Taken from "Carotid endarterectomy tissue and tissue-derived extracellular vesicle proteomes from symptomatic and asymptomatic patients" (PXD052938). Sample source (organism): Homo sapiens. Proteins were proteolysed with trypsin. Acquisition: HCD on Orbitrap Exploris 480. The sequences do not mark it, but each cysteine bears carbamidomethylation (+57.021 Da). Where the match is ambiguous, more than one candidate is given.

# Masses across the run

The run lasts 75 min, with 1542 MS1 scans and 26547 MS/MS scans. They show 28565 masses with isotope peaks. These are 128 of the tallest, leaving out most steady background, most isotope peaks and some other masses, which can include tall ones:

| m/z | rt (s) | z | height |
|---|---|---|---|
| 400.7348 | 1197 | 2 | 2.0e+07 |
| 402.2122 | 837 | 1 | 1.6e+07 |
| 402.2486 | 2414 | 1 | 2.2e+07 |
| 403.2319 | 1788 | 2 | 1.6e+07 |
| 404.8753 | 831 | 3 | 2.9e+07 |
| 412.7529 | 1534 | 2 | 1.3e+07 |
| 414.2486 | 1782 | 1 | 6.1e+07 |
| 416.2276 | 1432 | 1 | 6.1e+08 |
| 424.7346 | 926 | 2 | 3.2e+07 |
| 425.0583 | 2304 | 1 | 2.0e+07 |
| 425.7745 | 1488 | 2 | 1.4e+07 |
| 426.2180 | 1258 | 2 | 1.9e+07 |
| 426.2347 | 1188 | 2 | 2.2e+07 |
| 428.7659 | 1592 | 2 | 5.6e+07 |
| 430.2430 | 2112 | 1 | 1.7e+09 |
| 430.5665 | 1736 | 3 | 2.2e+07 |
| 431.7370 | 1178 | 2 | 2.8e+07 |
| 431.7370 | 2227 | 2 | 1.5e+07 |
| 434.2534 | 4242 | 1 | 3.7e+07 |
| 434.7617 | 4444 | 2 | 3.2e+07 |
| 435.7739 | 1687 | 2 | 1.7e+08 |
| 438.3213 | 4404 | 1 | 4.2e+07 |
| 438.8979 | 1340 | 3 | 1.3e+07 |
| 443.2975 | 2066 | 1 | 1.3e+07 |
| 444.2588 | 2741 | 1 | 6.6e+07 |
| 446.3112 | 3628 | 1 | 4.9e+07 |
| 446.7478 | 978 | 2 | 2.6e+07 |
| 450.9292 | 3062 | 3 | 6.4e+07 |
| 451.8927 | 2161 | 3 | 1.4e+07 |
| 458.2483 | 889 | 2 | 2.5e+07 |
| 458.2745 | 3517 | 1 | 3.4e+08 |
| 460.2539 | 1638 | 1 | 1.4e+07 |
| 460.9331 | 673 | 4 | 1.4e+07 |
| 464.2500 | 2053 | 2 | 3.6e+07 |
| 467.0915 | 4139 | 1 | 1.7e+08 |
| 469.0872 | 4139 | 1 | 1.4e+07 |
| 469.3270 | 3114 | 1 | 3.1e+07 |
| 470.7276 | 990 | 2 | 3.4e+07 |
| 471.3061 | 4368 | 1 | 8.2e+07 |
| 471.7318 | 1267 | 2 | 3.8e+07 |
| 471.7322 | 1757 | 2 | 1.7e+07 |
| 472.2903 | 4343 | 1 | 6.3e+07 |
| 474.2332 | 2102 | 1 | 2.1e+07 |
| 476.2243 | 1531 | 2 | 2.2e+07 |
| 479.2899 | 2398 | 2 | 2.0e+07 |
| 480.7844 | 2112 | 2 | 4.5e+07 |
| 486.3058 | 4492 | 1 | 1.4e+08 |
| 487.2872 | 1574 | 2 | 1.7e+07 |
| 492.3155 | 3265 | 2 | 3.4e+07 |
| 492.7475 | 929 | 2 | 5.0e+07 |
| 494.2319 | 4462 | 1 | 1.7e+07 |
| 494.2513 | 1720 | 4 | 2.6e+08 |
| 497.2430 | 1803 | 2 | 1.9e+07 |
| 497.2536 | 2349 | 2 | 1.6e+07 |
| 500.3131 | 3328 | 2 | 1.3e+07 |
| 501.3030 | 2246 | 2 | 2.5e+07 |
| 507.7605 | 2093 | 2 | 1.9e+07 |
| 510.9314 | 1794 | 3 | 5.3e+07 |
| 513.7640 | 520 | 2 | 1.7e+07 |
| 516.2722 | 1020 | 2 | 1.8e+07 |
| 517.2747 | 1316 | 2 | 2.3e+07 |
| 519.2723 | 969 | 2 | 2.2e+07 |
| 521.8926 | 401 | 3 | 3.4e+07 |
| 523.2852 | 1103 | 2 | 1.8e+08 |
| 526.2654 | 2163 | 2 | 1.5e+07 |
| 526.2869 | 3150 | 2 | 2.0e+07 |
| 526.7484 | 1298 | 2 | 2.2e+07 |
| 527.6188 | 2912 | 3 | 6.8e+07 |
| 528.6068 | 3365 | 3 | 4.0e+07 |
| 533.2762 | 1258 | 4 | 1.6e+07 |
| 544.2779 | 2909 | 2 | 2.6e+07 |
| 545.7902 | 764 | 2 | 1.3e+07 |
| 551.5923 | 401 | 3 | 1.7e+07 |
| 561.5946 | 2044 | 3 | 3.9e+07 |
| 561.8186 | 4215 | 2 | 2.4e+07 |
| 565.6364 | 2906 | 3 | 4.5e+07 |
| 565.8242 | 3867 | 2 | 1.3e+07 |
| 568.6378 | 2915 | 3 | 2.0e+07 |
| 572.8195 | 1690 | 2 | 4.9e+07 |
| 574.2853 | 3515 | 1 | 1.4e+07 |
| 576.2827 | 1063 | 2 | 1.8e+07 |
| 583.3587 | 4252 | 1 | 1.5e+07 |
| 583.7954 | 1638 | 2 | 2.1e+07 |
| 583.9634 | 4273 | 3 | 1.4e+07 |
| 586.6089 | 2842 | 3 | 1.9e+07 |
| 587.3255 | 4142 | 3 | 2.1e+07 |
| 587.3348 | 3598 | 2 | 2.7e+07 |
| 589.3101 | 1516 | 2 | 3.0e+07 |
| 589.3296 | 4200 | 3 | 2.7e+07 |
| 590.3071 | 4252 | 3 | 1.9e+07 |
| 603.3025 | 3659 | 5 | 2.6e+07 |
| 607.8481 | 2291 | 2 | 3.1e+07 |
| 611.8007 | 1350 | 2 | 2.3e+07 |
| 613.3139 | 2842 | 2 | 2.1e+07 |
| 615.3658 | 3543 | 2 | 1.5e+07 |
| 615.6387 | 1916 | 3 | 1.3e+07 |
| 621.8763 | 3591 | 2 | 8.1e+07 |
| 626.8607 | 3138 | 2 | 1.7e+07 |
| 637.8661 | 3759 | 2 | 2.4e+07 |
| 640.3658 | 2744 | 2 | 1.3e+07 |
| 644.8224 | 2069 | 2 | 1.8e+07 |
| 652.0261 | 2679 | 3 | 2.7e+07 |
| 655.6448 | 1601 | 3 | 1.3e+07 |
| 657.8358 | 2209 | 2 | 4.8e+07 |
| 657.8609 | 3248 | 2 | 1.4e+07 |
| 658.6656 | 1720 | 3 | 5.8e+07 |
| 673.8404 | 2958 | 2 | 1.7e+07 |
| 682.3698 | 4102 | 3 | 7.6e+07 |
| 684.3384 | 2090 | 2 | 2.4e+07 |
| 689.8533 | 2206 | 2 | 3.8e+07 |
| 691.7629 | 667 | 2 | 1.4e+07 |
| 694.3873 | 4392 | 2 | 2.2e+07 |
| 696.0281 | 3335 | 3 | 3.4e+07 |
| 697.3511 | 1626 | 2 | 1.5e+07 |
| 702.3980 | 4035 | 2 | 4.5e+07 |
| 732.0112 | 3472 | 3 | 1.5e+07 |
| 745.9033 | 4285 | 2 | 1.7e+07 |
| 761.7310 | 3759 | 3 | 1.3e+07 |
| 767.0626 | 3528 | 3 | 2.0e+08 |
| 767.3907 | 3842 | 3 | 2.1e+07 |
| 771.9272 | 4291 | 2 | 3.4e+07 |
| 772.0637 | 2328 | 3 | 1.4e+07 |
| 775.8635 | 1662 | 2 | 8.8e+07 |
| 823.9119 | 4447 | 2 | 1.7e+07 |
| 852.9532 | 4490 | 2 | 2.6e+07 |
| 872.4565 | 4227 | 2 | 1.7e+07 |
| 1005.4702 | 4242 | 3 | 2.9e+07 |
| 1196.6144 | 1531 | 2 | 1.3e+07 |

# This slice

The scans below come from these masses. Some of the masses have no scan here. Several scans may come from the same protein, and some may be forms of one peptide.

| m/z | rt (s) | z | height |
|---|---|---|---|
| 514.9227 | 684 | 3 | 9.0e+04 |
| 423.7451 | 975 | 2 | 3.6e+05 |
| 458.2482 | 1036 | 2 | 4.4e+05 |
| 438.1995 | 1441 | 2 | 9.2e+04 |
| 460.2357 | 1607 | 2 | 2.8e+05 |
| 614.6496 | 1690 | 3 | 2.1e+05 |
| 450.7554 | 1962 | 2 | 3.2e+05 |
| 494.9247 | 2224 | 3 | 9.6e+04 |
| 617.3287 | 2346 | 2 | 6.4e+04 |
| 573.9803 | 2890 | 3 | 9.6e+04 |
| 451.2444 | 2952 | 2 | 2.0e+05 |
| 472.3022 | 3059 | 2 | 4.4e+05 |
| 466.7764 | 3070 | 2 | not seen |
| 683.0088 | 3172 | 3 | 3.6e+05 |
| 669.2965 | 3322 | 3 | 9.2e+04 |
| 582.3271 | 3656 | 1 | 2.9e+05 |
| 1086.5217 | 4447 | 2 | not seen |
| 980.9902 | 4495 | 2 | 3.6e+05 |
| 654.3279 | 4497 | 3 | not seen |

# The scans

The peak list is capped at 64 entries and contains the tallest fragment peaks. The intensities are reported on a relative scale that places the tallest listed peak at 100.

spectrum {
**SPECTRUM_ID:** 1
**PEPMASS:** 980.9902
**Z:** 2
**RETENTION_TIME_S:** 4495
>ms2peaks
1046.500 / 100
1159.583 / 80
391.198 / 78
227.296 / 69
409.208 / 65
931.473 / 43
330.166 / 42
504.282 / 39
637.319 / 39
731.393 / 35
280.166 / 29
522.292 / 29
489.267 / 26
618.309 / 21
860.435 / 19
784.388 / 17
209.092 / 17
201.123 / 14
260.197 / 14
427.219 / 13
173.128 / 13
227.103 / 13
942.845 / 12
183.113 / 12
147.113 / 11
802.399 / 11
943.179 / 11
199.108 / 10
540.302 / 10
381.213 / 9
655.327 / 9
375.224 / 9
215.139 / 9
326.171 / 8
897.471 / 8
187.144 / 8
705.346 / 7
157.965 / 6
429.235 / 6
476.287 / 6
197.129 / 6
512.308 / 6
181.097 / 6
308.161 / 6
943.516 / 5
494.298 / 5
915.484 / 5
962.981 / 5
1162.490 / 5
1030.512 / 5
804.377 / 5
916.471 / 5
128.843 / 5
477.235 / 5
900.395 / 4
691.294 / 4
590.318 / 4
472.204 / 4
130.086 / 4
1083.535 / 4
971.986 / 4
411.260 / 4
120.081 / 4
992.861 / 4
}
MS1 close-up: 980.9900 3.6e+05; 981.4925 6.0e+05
Match: EPVTLDFLDAELENDIK (99%)
Peak annotations:
ion	m/z
imm. F	120.081
y1-NH3	130.086
y1	147.113
internal VT-CO	173.128
internal VT-H2O	183.113
internal TL-CO	187.144
internal PV	197.129
a2	199.108
internal VT	201.123
b2-H2O	209.092
internal TL	215.139
b2	227.103
y2	260.197
b3-H2O	308.161
b3	326.171
internal TLD	330.166
y3	375.224
b4-H2O	409.208
internal PVTL	411.260
b4	427.219
internal VTLD	429.235
internal LEND	472.204
internal TLDF	477.235
y4	489.267
a5	512.308
b5-H2O	522.292
b5	540.302
y5	618.309
b6-H2O	637.319
b6	655.327
y6	731.393
b7-H2O	784.388
b7	802.399
y7	860.435
b8-H2O	897.471
b8	915.484
y16 2+	916.471
y8	931.473
prec-H2O 2+	971.986
b9	1030.512
y9	1046.500
b10-H2O	1083.535
y10	1159.583

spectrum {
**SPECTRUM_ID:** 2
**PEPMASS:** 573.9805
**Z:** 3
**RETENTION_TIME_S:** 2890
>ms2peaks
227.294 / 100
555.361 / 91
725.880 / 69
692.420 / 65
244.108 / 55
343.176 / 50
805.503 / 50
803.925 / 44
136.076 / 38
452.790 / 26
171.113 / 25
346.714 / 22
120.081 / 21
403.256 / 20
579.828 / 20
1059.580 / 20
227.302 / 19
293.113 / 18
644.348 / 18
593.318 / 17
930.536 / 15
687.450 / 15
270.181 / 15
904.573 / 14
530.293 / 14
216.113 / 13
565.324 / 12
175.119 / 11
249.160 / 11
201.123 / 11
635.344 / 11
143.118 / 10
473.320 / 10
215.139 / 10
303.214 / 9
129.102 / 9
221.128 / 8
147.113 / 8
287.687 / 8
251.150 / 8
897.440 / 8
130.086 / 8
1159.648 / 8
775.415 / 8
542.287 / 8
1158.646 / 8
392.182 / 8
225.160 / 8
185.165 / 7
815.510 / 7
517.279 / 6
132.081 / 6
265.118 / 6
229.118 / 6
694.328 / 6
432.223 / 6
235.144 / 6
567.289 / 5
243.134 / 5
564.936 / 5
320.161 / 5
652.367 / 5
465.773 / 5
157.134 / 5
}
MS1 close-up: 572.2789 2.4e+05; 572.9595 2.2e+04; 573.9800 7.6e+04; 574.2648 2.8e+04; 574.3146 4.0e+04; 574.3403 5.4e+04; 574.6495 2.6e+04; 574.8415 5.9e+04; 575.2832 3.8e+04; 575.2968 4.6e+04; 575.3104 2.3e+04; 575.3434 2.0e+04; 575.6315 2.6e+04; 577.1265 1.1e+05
Match: LGVYEVEDQITAVRK (99%)
Peak annotations:
ion	m/z
y1-H2O	129.102
y1-NH3	130.086
imm. Y	136.076
a2	143.118
y1	147.113
b2	171.113
b3	270.181
y5 2+	287.687
y2	303.214
internal GVY	320.161
internal VYE	392.182
y8 2+	465.773
y4	473.320
y13 3+	517.279
y9 2+	530.293
y10 2+	579.828
y11-H2O 2+	635.344
y11 2+	644.348
y6	687.450
y12 2+	725.880
y13 2+	775.415
y14 2+	803.925
y7	815.510
y8	930.536
y9	1059.580
y10	1158.646
y10 iso1	1159.648
Apparently also in the isolation window: GWVIHPLGLR, 2+, precursor 574.34. Ions: y1 175.119, b2 244.108, b3 343.176, y5 555.361, b5 593.318, y6 692.420, y7 805.503, y8 904.573

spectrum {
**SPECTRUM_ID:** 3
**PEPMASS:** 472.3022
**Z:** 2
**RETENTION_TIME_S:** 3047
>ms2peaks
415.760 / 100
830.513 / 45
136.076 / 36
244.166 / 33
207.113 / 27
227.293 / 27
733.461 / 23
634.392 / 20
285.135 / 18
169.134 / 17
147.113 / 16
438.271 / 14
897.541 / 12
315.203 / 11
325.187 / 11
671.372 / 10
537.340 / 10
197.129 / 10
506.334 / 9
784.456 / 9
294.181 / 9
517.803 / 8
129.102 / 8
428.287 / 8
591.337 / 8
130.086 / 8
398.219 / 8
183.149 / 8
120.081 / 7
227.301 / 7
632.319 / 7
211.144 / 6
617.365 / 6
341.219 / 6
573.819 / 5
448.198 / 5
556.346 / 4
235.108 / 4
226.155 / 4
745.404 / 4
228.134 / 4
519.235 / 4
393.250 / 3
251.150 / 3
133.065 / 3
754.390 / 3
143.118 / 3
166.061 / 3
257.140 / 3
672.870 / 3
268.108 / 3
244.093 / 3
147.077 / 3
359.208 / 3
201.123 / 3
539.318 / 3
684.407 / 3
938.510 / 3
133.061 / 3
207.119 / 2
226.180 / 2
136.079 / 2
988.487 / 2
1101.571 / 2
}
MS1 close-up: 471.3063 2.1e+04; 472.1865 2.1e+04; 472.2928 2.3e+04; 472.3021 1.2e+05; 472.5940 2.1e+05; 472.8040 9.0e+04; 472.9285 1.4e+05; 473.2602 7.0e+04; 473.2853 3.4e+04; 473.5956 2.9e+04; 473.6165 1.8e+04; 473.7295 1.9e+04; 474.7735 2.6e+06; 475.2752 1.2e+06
Match: IPVQLVFK (99%)
Peak annotations:
ion	m/z
imm. F	120.081
y1-H2O	129.102
y1-NH3	130.086
y1	147.113
internal PV-CO	169.134
a2	183.149
internal PV	197.129
b2	211.144
internal VQ	228.134
y2	294.181
internal PVQ	325.187
internal VQL	341.219
y3	393.250
y7 2+	415.760
b4	438.271
y4	506.334
internal PVQLV	537.340
y5-NH3	617.365
y5	634.392
internal PVQLVF	684.407
y6	733.461
y7	830.513

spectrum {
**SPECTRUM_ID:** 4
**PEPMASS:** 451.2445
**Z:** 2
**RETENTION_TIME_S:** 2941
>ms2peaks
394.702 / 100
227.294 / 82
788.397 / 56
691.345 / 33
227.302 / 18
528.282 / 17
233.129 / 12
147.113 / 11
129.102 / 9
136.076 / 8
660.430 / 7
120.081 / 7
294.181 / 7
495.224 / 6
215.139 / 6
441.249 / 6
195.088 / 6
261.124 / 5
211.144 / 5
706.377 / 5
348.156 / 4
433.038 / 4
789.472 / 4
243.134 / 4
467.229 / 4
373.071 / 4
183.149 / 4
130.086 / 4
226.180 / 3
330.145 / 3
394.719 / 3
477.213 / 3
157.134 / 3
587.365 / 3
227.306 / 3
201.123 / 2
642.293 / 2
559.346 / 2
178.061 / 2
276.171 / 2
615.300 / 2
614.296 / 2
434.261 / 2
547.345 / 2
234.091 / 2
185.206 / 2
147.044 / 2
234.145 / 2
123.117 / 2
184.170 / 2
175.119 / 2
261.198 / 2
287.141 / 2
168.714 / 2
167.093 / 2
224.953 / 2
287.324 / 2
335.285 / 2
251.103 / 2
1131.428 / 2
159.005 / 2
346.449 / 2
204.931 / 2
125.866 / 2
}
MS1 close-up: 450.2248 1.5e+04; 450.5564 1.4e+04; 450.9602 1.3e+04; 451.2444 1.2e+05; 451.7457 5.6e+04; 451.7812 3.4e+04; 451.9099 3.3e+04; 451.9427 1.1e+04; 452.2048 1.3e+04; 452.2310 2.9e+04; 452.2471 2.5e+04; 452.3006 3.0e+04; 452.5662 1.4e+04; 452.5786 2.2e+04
Match: IPYSFFK (99%)
Peak annotations:
ion	m/z
imm. F	120.081
y1-H2O	129.102
y1-NH3	130.086
imm. Y	136.076
y1	147.113
a2	183.149
b2	211.144
internal PY-CO	233.129
internal YS	251.103
internal PY	261.124
y2-H2O	276.171
y2	294.181
internal PYS-H2O	330.145
internal PYS	348.156
y6 2+	394.702
y3	441.249
internal PYSF	495.224
y4	528.282
internal PYSFF	642.293
y5	691.345
y6	788.397

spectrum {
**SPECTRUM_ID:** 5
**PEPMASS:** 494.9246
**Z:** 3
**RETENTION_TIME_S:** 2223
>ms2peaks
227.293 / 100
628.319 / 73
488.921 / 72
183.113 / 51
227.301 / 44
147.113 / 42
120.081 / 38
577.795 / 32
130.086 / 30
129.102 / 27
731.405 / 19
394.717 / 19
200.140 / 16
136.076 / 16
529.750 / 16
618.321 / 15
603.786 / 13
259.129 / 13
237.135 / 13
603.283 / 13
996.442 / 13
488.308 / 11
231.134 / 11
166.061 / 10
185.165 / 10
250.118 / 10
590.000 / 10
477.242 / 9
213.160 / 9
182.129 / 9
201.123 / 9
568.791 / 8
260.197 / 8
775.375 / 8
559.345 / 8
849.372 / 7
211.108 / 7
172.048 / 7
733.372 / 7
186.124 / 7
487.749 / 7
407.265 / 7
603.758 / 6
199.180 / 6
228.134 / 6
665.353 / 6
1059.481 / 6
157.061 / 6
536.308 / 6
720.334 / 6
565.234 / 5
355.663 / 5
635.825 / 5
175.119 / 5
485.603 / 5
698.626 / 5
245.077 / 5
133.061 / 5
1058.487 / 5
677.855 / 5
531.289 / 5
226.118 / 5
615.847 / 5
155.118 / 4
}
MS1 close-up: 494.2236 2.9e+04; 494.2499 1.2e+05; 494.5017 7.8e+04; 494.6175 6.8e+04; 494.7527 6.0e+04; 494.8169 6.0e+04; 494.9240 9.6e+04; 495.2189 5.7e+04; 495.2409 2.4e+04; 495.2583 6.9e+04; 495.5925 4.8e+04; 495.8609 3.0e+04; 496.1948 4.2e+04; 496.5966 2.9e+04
Match: QVTGRFEEEFIK (99%)
Peak annotations:
ion	m/z
imm. F	120.081
y1-H2O	129.102
y1-NH3	130.086
y1	147.113
internal VT-H2O	183.113
a2	200.140
internal VT	201.123
b2-NH3	211.108
b2	228.134
y2	260.197
y3	407.265
prec-H2O 3+	488.921
b9-H2O 2+	529.750
y4	536.308
y9-H2O 2+	568.791
y9 2+	577.795
b10-H2O 2+	603.283
b10-H2O 2+ iso1	603.786
y10 2+	628.319
y5	665.353
y11 2+	677.855
b9-H2O	1058.487
b9-NH3	1059.481

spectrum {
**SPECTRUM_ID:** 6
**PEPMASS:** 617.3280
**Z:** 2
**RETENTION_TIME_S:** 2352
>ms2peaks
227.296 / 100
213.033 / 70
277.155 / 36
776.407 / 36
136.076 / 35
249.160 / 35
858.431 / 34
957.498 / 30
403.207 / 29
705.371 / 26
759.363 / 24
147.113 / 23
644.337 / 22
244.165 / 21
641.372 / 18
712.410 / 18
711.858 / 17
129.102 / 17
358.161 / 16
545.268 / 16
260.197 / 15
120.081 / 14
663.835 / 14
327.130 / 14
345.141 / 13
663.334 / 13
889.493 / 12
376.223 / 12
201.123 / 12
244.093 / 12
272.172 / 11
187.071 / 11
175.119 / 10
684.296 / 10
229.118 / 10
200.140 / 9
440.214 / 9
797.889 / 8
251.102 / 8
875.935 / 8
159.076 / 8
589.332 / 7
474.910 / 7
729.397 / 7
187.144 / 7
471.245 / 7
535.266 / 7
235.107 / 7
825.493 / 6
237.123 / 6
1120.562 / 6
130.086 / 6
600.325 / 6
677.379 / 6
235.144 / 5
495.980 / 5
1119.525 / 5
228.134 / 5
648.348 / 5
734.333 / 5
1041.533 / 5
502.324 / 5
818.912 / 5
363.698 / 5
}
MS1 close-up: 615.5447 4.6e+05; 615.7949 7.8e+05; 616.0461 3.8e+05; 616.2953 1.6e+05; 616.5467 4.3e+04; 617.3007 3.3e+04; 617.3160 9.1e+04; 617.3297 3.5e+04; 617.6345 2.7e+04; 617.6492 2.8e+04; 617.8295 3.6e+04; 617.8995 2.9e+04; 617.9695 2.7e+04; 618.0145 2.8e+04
Match: IYVVDVGSEPR (99%)
Peak annotations:
ion	m/z
imm. Y	136.076
y1	175.119
a2	249.160
y2	272.172
b2	277.155
b3	376.223
y5	545.268
y6	644.337
y7	759.363
y8	858.431
y9	957.498
b10-H2O	1041.533
y10	1120.562

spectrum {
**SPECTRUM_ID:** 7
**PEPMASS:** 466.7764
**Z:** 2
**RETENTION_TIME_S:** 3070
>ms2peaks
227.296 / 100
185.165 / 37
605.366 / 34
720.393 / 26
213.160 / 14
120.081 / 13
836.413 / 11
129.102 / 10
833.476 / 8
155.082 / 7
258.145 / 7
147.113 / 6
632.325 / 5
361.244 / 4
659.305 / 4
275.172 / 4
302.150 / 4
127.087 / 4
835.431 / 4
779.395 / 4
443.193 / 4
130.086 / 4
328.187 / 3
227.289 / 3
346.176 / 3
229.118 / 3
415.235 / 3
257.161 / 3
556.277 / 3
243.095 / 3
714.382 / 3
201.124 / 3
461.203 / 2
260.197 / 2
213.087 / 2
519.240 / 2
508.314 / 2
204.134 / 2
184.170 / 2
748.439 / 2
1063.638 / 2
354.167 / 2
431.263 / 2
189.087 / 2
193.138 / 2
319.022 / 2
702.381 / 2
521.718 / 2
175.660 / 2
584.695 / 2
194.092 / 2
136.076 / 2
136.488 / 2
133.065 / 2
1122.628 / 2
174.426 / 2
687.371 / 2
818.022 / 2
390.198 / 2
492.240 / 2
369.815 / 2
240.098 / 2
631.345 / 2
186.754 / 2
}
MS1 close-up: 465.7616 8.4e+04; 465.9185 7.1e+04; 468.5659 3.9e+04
Match: VLDPFTIK (95%)
Peak annotations:
ion	m/z
imm. F	120.081
y1-H2O	129.102
y1-NH3	130.086
y1	147.113
a2	185.165
b2	213.160
y2	260.197
b3	328.187
internal PFT	346.176
y3	361.244
internal DPFT	461.203
y4	508.314
y5	605.366
y6-H2O	702.381
y6	720.393
y7	833.476

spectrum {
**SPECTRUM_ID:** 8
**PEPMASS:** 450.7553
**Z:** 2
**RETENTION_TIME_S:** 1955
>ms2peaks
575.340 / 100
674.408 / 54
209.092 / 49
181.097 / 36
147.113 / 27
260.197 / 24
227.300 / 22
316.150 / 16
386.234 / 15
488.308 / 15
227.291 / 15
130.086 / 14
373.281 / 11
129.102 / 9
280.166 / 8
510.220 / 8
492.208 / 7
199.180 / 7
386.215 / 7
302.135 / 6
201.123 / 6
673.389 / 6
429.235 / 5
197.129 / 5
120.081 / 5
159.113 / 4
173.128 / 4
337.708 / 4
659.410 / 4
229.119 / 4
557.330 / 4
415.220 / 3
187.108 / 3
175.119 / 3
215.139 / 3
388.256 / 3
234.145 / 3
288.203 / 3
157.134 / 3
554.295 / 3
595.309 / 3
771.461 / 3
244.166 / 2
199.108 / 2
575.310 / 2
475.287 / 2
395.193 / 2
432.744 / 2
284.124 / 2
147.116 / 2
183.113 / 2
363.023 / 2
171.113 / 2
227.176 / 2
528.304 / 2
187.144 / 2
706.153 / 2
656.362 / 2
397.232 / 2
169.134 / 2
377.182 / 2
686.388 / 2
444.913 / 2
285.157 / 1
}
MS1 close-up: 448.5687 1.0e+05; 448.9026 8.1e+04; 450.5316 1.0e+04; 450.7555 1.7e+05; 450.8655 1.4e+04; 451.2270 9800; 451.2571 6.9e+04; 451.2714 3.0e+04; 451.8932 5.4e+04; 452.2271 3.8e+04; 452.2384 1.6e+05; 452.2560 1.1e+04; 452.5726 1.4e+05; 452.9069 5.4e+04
Match: EPVSDILK (99%)
Peak annotations:
ion	m/z
y1-H2O	129.102
y1-NH3	130.086
y1	147.113
internal VS-CO	159.113
internal PV-CO	169.134
internal VS	187.108
internal PV	197.129
a2	199.108
internal IL-CO	199.180
internal DI-CO	201.123
b2-H2O	209.092
internal IL	227.176
internal DI	229.119
y2	260.197
internal VSD-H2O	284.124
internal VSD	302.135
internal SDI	316.150
y6 2+	337.708
y3	373.281
y7 2+	386.234
b4-H2O	395.193
internal VSDI	415.220
internal SDIL	429.235
y4	488.308
b5-H2O	510.220
y5-H2O	557.330
y5	575.340
y6	674.408
y7	771.461

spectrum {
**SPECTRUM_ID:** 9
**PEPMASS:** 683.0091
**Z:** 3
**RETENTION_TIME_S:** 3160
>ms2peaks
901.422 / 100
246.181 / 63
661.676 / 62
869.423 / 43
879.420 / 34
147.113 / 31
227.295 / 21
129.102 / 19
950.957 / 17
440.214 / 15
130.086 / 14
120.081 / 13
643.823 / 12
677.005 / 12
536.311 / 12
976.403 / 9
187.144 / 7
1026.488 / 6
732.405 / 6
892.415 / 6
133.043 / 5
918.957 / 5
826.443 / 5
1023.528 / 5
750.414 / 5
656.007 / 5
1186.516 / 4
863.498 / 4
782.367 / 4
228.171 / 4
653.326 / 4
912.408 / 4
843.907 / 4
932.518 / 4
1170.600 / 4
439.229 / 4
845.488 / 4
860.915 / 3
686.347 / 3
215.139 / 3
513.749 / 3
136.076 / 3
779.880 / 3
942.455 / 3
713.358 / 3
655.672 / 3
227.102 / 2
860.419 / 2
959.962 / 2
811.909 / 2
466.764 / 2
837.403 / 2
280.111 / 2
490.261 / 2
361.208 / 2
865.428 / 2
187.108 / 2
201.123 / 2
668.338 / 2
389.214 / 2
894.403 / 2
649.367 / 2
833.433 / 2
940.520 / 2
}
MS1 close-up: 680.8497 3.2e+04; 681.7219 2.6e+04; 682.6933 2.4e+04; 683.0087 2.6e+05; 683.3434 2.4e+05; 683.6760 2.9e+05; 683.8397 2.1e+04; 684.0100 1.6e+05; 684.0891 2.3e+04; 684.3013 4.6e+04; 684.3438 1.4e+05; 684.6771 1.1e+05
Match: EAEREVM(+15.99)DLLREAQDVK (90%)
Peak annotations:
ion	m/z
y1-H2O	129.102
y1-NH3	130.086
y1	147.113
y2-H2O	228.171
y2	246.181
y3	361.208
y9 2+	536.311
prec-CH4SO 3+	661.676
prec-H2O 3+	677.005
b13 2+	779.880
b14 2+	843.907
b15-H2O 2+	892.415
b15 2+	901.422
b8-CH4SO	912.408
y8-H2O	940.520
b16 2+	950.957
b8	976.403

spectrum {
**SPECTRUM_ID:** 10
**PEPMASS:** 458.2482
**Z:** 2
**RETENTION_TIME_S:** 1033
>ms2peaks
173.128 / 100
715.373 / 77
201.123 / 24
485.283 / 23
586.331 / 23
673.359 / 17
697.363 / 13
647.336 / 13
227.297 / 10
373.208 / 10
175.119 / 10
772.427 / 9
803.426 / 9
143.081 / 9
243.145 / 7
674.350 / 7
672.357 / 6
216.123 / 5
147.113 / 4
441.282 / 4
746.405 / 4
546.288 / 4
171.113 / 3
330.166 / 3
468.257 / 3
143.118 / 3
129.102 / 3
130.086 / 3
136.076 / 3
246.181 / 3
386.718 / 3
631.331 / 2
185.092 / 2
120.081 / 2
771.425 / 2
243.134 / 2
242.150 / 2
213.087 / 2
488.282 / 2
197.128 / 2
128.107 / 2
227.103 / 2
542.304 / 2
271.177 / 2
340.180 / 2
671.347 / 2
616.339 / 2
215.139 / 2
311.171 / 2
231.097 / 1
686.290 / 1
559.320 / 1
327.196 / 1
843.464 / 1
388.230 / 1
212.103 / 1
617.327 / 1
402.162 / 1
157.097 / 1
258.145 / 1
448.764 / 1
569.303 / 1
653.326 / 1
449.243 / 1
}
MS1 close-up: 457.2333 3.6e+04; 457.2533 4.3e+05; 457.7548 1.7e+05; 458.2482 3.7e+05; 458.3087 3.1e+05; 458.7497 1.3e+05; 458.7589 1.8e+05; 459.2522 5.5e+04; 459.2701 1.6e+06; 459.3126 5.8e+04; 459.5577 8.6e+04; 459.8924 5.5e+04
Match: SIETPNVR (99%)
Peak annotations:
ion	m/z
a2	173.128
y1	175.119
b2	201.123
internal PN	212.103
internal ET-H2O	213.087
internal IE-CO	215.139
internal ET	231.097
internal IE	243.134
y4 2+	243.145
internal PNV	311.171
b3	330.166
y3	388.230
prec-H2O 2+	449.243
y4-NH3	468.257
y4	485.283
y5-NH3	569.303
y5	586.331
y6-H2O	697.363
y6	715.373
Apparently also in the isolation window: AAVGELPEK, 2+, precursor 457.25. Ions: b2 143.081, y1 147.113, b3 242.150, y3 373.208, y6 672.357, y7 771.425

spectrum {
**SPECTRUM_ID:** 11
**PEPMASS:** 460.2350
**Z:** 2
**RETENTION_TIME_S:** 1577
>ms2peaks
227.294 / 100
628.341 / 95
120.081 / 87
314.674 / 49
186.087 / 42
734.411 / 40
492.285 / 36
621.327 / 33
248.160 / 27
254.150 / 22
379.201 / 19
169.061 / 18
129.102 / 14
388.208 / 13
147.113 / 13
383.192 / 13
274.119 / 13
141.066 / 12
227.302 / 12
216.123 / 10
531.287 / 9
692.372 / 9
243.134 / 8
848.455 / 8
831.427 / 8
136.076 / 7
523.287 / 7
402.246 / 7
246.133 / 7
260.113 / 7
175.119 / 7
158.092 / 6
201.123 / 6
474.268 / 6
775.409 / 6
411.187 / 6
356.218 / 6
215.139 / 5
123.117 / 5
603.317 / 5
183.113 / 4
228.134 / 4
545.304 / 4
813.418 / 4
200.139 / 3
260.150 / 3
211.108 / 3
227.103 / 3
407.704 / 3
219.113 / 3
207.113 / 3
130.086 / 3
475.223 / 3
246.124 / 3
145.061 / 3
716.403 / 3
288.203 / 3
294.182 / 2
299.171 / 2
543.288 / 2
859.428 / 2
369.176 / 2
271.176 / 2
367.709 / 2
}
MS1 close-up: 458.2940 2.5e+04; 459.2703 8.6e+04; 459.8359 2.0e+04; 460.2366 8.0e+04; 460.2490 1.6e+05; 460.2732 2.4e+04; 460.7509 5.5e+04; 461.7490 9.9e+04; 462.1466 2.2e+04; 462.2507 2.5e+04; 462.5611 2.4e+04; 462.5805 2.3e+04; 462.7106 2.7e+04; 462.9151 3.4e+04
Match: GSFPENLR (99%)
Peak annotations:
ion	m/z
imm. F	120.081
b2	145.061
y1-NH3	158.092
y1	175.119
y2-NH3	271.176
b3-H2O	274.119
y2	288.203
y5 2+	314.674
y6-H2O 2+	379.201
y6 2+	388.208
y3	402.246
y4	531.287
y5	628.341
y6	775.409
Apparently also in the isolation window: ANLEIMTK, 2+, precursor 460.25. Ions: y1 147.113, b2 186.087, y2 248.160, b3 299.171, y4 492.285, y5 621.327, y6 734.411, y7 848.455

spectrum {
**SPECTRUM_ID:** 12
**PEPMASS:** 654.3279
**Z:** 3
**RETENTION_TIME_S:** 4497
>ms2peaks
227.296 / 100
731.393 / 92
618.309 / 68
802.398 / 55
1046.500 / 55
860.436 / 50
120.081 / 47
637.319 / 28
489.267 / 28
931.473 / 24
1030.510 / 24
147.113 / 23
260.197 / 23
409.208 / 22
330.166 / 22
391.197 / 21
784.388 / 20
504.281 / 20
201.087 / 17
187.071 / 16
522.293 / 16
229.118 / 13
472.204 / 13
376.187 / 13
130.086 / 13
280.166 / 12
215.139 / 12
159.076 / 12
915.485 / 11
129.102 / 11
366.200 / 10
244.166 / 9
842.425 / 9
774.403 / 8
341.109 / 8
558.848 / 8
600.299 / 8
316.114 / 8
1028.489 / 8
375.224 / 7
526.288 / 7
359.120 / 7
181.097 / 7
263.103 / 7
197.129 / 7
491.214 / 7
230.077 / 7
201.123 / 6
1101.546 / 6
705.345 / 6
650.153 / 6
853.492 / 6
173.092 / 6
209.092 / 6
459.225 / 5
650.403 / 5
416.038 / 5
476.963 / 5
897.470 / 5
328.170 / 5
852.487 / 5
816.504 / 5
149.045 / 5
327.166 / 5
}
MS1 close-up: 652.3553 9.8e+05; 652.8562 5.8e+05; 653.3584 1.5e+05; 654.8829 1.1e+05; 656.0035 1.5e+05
The same neutral mass as scan 1, at another charge and at about the same time. Recurring here: that scan's y2, y3, y4, y5, y6, y7, y8 and y9.
Match: EPVTLDFLDAELENDIK (99%)
Peak annotations:
ion	m/z
imm. F	120.081
y1-H2O	129.102
y1-NH3	130.086
y1	147.113
internal DA-CO	159.076
internal AE-CO	173.092
internal DA	187.071
internal PV	197.129
internal AE	201.087
internal VT	201.123
b2-H2O	209.092
internal TL	215.139
internal LD	229.118
internal ND	230.077
y2	260.197
internal DF	263.103
internal DAE	316.114
internal TLD	330.166
internal END-H2O	341.109
internal END	359.120
y6 2+	366.200
y3	375.224
internal LDF	376.187
b4-H2O	409.208
internal LEND	472.204
y4	489.267
internal DFLD	491.214
b5-H2O	522.293
internal PVTLD	526.288
y5-H2O	600.299
y5	618.309
b6-H2O	637.319
y6	731.393
a7	774.403
b7-H2O	784.388
b7	802.398
y7-H2O	842.425
y7	860.436
b8-H2O	897.470
b8	915.485
y8	931.473
y9-H2O	1028.489
b9	1030.510
y9	1046.500
b10	1101.546

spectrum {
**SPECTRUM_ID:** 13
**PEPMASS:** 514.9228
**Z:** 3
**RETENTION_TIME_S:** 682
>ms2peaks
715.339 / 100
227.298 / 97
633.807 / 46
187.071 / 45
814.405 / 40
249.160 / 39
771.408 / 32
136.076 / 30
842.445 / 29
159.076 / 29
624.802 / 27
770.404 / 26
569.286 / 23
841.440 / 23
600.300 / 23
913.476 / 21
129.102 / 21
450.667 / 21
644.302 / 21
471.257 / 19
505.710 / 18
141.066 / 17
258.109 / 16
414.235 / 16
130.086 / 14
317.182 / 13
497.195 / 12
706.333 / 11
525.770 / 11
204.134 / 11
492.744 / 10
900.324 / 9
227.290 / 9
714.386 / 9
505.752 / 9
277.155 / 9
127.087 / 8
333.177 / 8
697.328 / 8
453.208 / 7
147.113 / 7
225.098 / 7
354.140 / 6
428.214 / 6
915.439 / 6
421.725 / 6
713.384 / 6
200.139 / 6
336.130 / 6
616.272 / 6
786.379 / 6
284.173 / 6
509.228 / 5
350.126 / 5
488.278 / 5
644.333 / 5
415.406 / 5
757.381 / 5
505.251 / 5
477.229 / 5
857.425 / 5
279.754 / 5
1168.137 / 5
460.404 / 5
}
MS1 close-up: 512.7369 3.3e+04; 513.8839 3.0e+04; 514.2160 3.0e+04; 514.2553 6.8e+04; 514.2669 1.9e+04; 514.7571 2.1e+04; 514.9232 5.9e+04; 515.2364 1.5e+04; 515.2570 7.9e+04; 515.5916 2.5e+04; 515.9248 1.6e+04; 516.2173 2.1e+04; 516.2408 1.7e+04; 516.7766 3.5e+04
Match: IYESHVGISSHEGK (99%)
Peak annotations:
ion	m/z
y1-H2O	129.102
y1-NH3	130.086
imm. Y	136.076
y1	147.113
internal EG-CO	159.076
internal EG	187.071
y2	204.134
internal SH	225.098
a2	249.160
b2	277.155
y3	333.177
internal ESH-H2O	336.130
internal ESH	354.140
y4-NH3	453.208
y13 3+	477.229
y10 2+	525.770
y11 2+	569.286
y12-H2O 2+	624.802
y12 2+	633.807
y6	644.302
y13-H2O 2+	706.333
y13 2+	715.339
y7	757.381
b7	786.379
y8	814.405
y9	913.476

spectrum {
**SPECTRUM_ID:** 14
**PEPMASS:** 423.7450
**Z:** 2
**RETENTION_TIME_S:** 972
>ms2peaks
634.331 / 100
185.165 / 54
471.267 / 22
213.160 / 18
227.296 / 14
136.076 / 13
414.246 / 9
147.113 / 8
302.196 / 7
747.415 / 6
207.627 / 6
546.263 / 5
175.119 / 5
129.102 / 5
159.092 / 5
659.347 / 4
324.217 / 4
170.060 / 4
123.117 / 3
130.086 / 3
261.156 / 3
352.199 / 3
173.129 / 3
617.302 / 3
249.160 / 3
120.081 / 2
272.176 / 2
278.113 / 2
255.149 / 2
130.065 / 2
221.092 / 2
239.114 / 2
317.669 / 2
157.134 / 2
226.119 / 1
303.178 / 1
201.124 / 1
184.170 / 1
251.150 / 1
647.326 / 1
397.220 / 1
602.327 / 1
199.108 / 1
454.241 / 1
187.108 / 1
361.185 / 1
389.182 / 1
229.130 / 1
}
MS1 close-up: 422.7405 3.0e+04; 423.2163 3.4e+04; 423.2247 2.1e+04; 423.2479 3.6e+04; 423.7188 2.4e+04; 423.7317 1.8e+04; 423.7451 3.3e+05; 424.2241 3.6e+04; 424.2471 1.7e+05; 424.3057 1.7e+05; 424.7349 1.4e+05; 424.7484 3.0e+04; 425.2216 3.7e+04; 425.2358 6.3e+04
Match: VIYGPAAR (99%)
Peak annotations:
ion	m/z
imm. Y	136.076
y1	175.119
a2	185.165
y4 2+	207.627
b2	213.160
internal YG	221.092
internal GPA	226.119
y2-NH3	229.130
y6 2+	317.669
internal YGPA	389.182
y4-NH3	397.220
y4	414.246
y5-NH3	454.241
y5	471.267
y6-NH3	617.302
y6	634.331
y7	747.415

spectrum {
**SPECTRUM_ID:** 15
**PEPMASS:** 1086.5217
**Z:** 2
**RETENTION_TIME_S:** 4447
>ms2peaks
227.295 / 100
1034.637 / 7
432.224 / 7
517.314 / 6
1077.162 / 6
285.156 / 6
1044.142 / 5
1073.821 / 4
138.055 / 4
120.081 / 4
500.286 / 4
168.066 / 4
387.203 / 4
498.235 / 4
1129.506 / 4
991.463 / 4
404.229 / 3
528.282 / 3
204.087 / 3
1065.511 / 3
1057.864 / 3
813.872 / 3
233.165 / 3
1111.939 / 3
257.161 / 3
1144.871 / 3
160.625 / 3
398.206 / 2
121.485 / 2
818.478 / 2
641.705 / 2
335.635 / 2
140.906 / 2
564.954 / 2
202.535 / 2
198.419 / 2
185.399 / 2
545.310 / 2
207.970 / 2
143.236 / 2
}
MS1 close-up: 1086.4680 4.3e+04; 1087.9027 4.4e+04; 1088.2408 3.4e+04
Match: IFNGIPDWVYEEEM(+15.99)LATK picked at isotope +1 (60%)
Peak annotations:
ion	m/z
imm. F	120.081
a2	233.165
a4	404.229
b4	432.224
a5	517.314
b5-NH3	528.282
b5	545.310
y13 2+	813.872
y9-CH4SO	1065.511
y9	1129.506

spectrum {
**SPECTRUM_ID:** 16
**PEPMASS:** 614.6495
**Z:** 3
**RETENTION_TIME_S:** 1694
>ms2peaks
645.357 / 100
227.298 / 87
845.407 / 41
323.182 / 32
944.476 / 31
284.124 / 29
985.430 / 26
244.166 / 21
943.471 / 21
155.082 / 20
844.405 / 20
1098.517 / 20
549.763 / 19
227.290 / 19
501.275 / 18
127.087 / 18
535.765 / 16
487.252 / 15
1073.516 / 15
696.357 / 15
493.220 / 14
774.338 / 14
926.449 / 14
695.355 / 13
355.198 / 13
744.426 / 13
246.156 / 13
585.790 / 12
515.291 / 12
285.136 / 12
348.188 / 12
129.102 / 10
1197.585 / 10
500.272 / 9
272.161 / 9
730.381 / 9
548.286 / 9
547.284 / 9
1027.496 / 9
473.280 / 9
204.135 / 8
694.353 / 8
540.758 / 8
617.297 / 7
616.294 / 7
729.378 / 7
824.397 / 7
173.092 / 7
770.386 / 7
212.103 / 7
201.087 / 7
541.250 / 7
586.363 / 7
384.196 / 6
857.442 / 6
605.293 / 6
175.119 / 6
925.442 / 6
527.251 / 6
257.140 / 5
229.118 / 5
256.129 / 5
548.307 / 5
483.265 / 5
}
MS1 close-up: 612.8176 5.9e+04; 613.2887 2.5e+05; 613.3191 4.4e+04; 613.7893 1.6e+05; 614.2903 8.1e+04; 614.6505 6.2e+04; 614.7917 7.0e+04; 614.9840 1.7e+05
Match: GASGTREDPNLVPSISNK (90%)
Peak annotations:
ion	m/z
y1-H2O	129.102
y6 2+	323.182
y3	348.188
b10 2+	493.220
b11-H2O 2+	540.758
b11-NH3 2+	541.250
y5	548.307
b11 2+	549.763
y6	645.357
y7	744.426
b8	774.338
y16 2+	857.442
b10	985.430
b11	1098.517
b12	1197.585
Apparently also in the isolation window: GPEVDIEGPEGK, 2+, precursor 613.80. Ions: b2 155.082, y2 204.135, b3 284.124, y5 487.252, y6 616.294, y7 729.378, y8 844.405, y9 943.471

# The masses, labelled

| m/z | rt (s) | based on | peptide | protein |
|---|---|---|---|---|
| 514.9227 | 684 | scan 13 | IYESHVGISSHEGK | GBE1 |
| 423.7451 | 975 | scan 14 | VIYGPAAR | ENPP1 |
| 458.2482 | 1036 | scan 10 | SIETPNVR | SGCD |
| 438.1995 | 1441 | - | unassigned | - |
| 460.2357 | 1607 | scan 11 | GSFPENLR | CD74 |
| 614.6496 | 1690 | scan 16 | GASGTREDPNLVPSISNK | COX5B |
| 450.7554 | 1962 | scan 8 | EPVSDILK | ENPP1 |
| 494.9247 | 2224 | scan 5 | QVTGRFEEEFIK | SNX9 |
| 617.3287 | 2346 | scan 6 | IYVVDVGSEPR | SELENBP1 |
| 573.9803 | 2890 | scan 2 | LGVYEVEDQITAVRK | FAP |
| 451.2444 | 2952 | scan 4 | IPYSFFK | QSOX1 |
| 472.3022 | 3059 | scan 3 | IPVQLVFK | CD109 |
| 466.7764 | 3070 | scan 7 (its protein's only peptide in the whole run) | VLDPFTIK | TKT (or a close relative) (rests on one peptide) |
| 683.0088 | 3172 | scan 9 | EAEREVM(+15.99)DLLREAQDVK | LAMC1 |
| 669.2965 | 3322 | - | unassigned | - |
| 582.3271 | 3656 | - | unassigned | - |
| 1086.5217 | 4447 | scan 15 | IFNGIPDWVYEEEM(+15.99)LATK picked at isotope +1 (uncertain) | FAP, if the peptide is right |
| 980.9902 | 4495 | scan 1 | EPVTLDFLDAELENDIK | CACNA2D1 |
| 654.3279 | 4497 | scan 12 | EPVTLDFLDAELENDIK | CACNA2D1 |

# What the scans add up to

- Scans 8 and 14: 2 peptides of Ectonucleotide pyrophosphatase/phosphodiesterase family member 1 (ENPP1, P22413). These scans cover residues 449-456 and 906-913 of its 925 residues.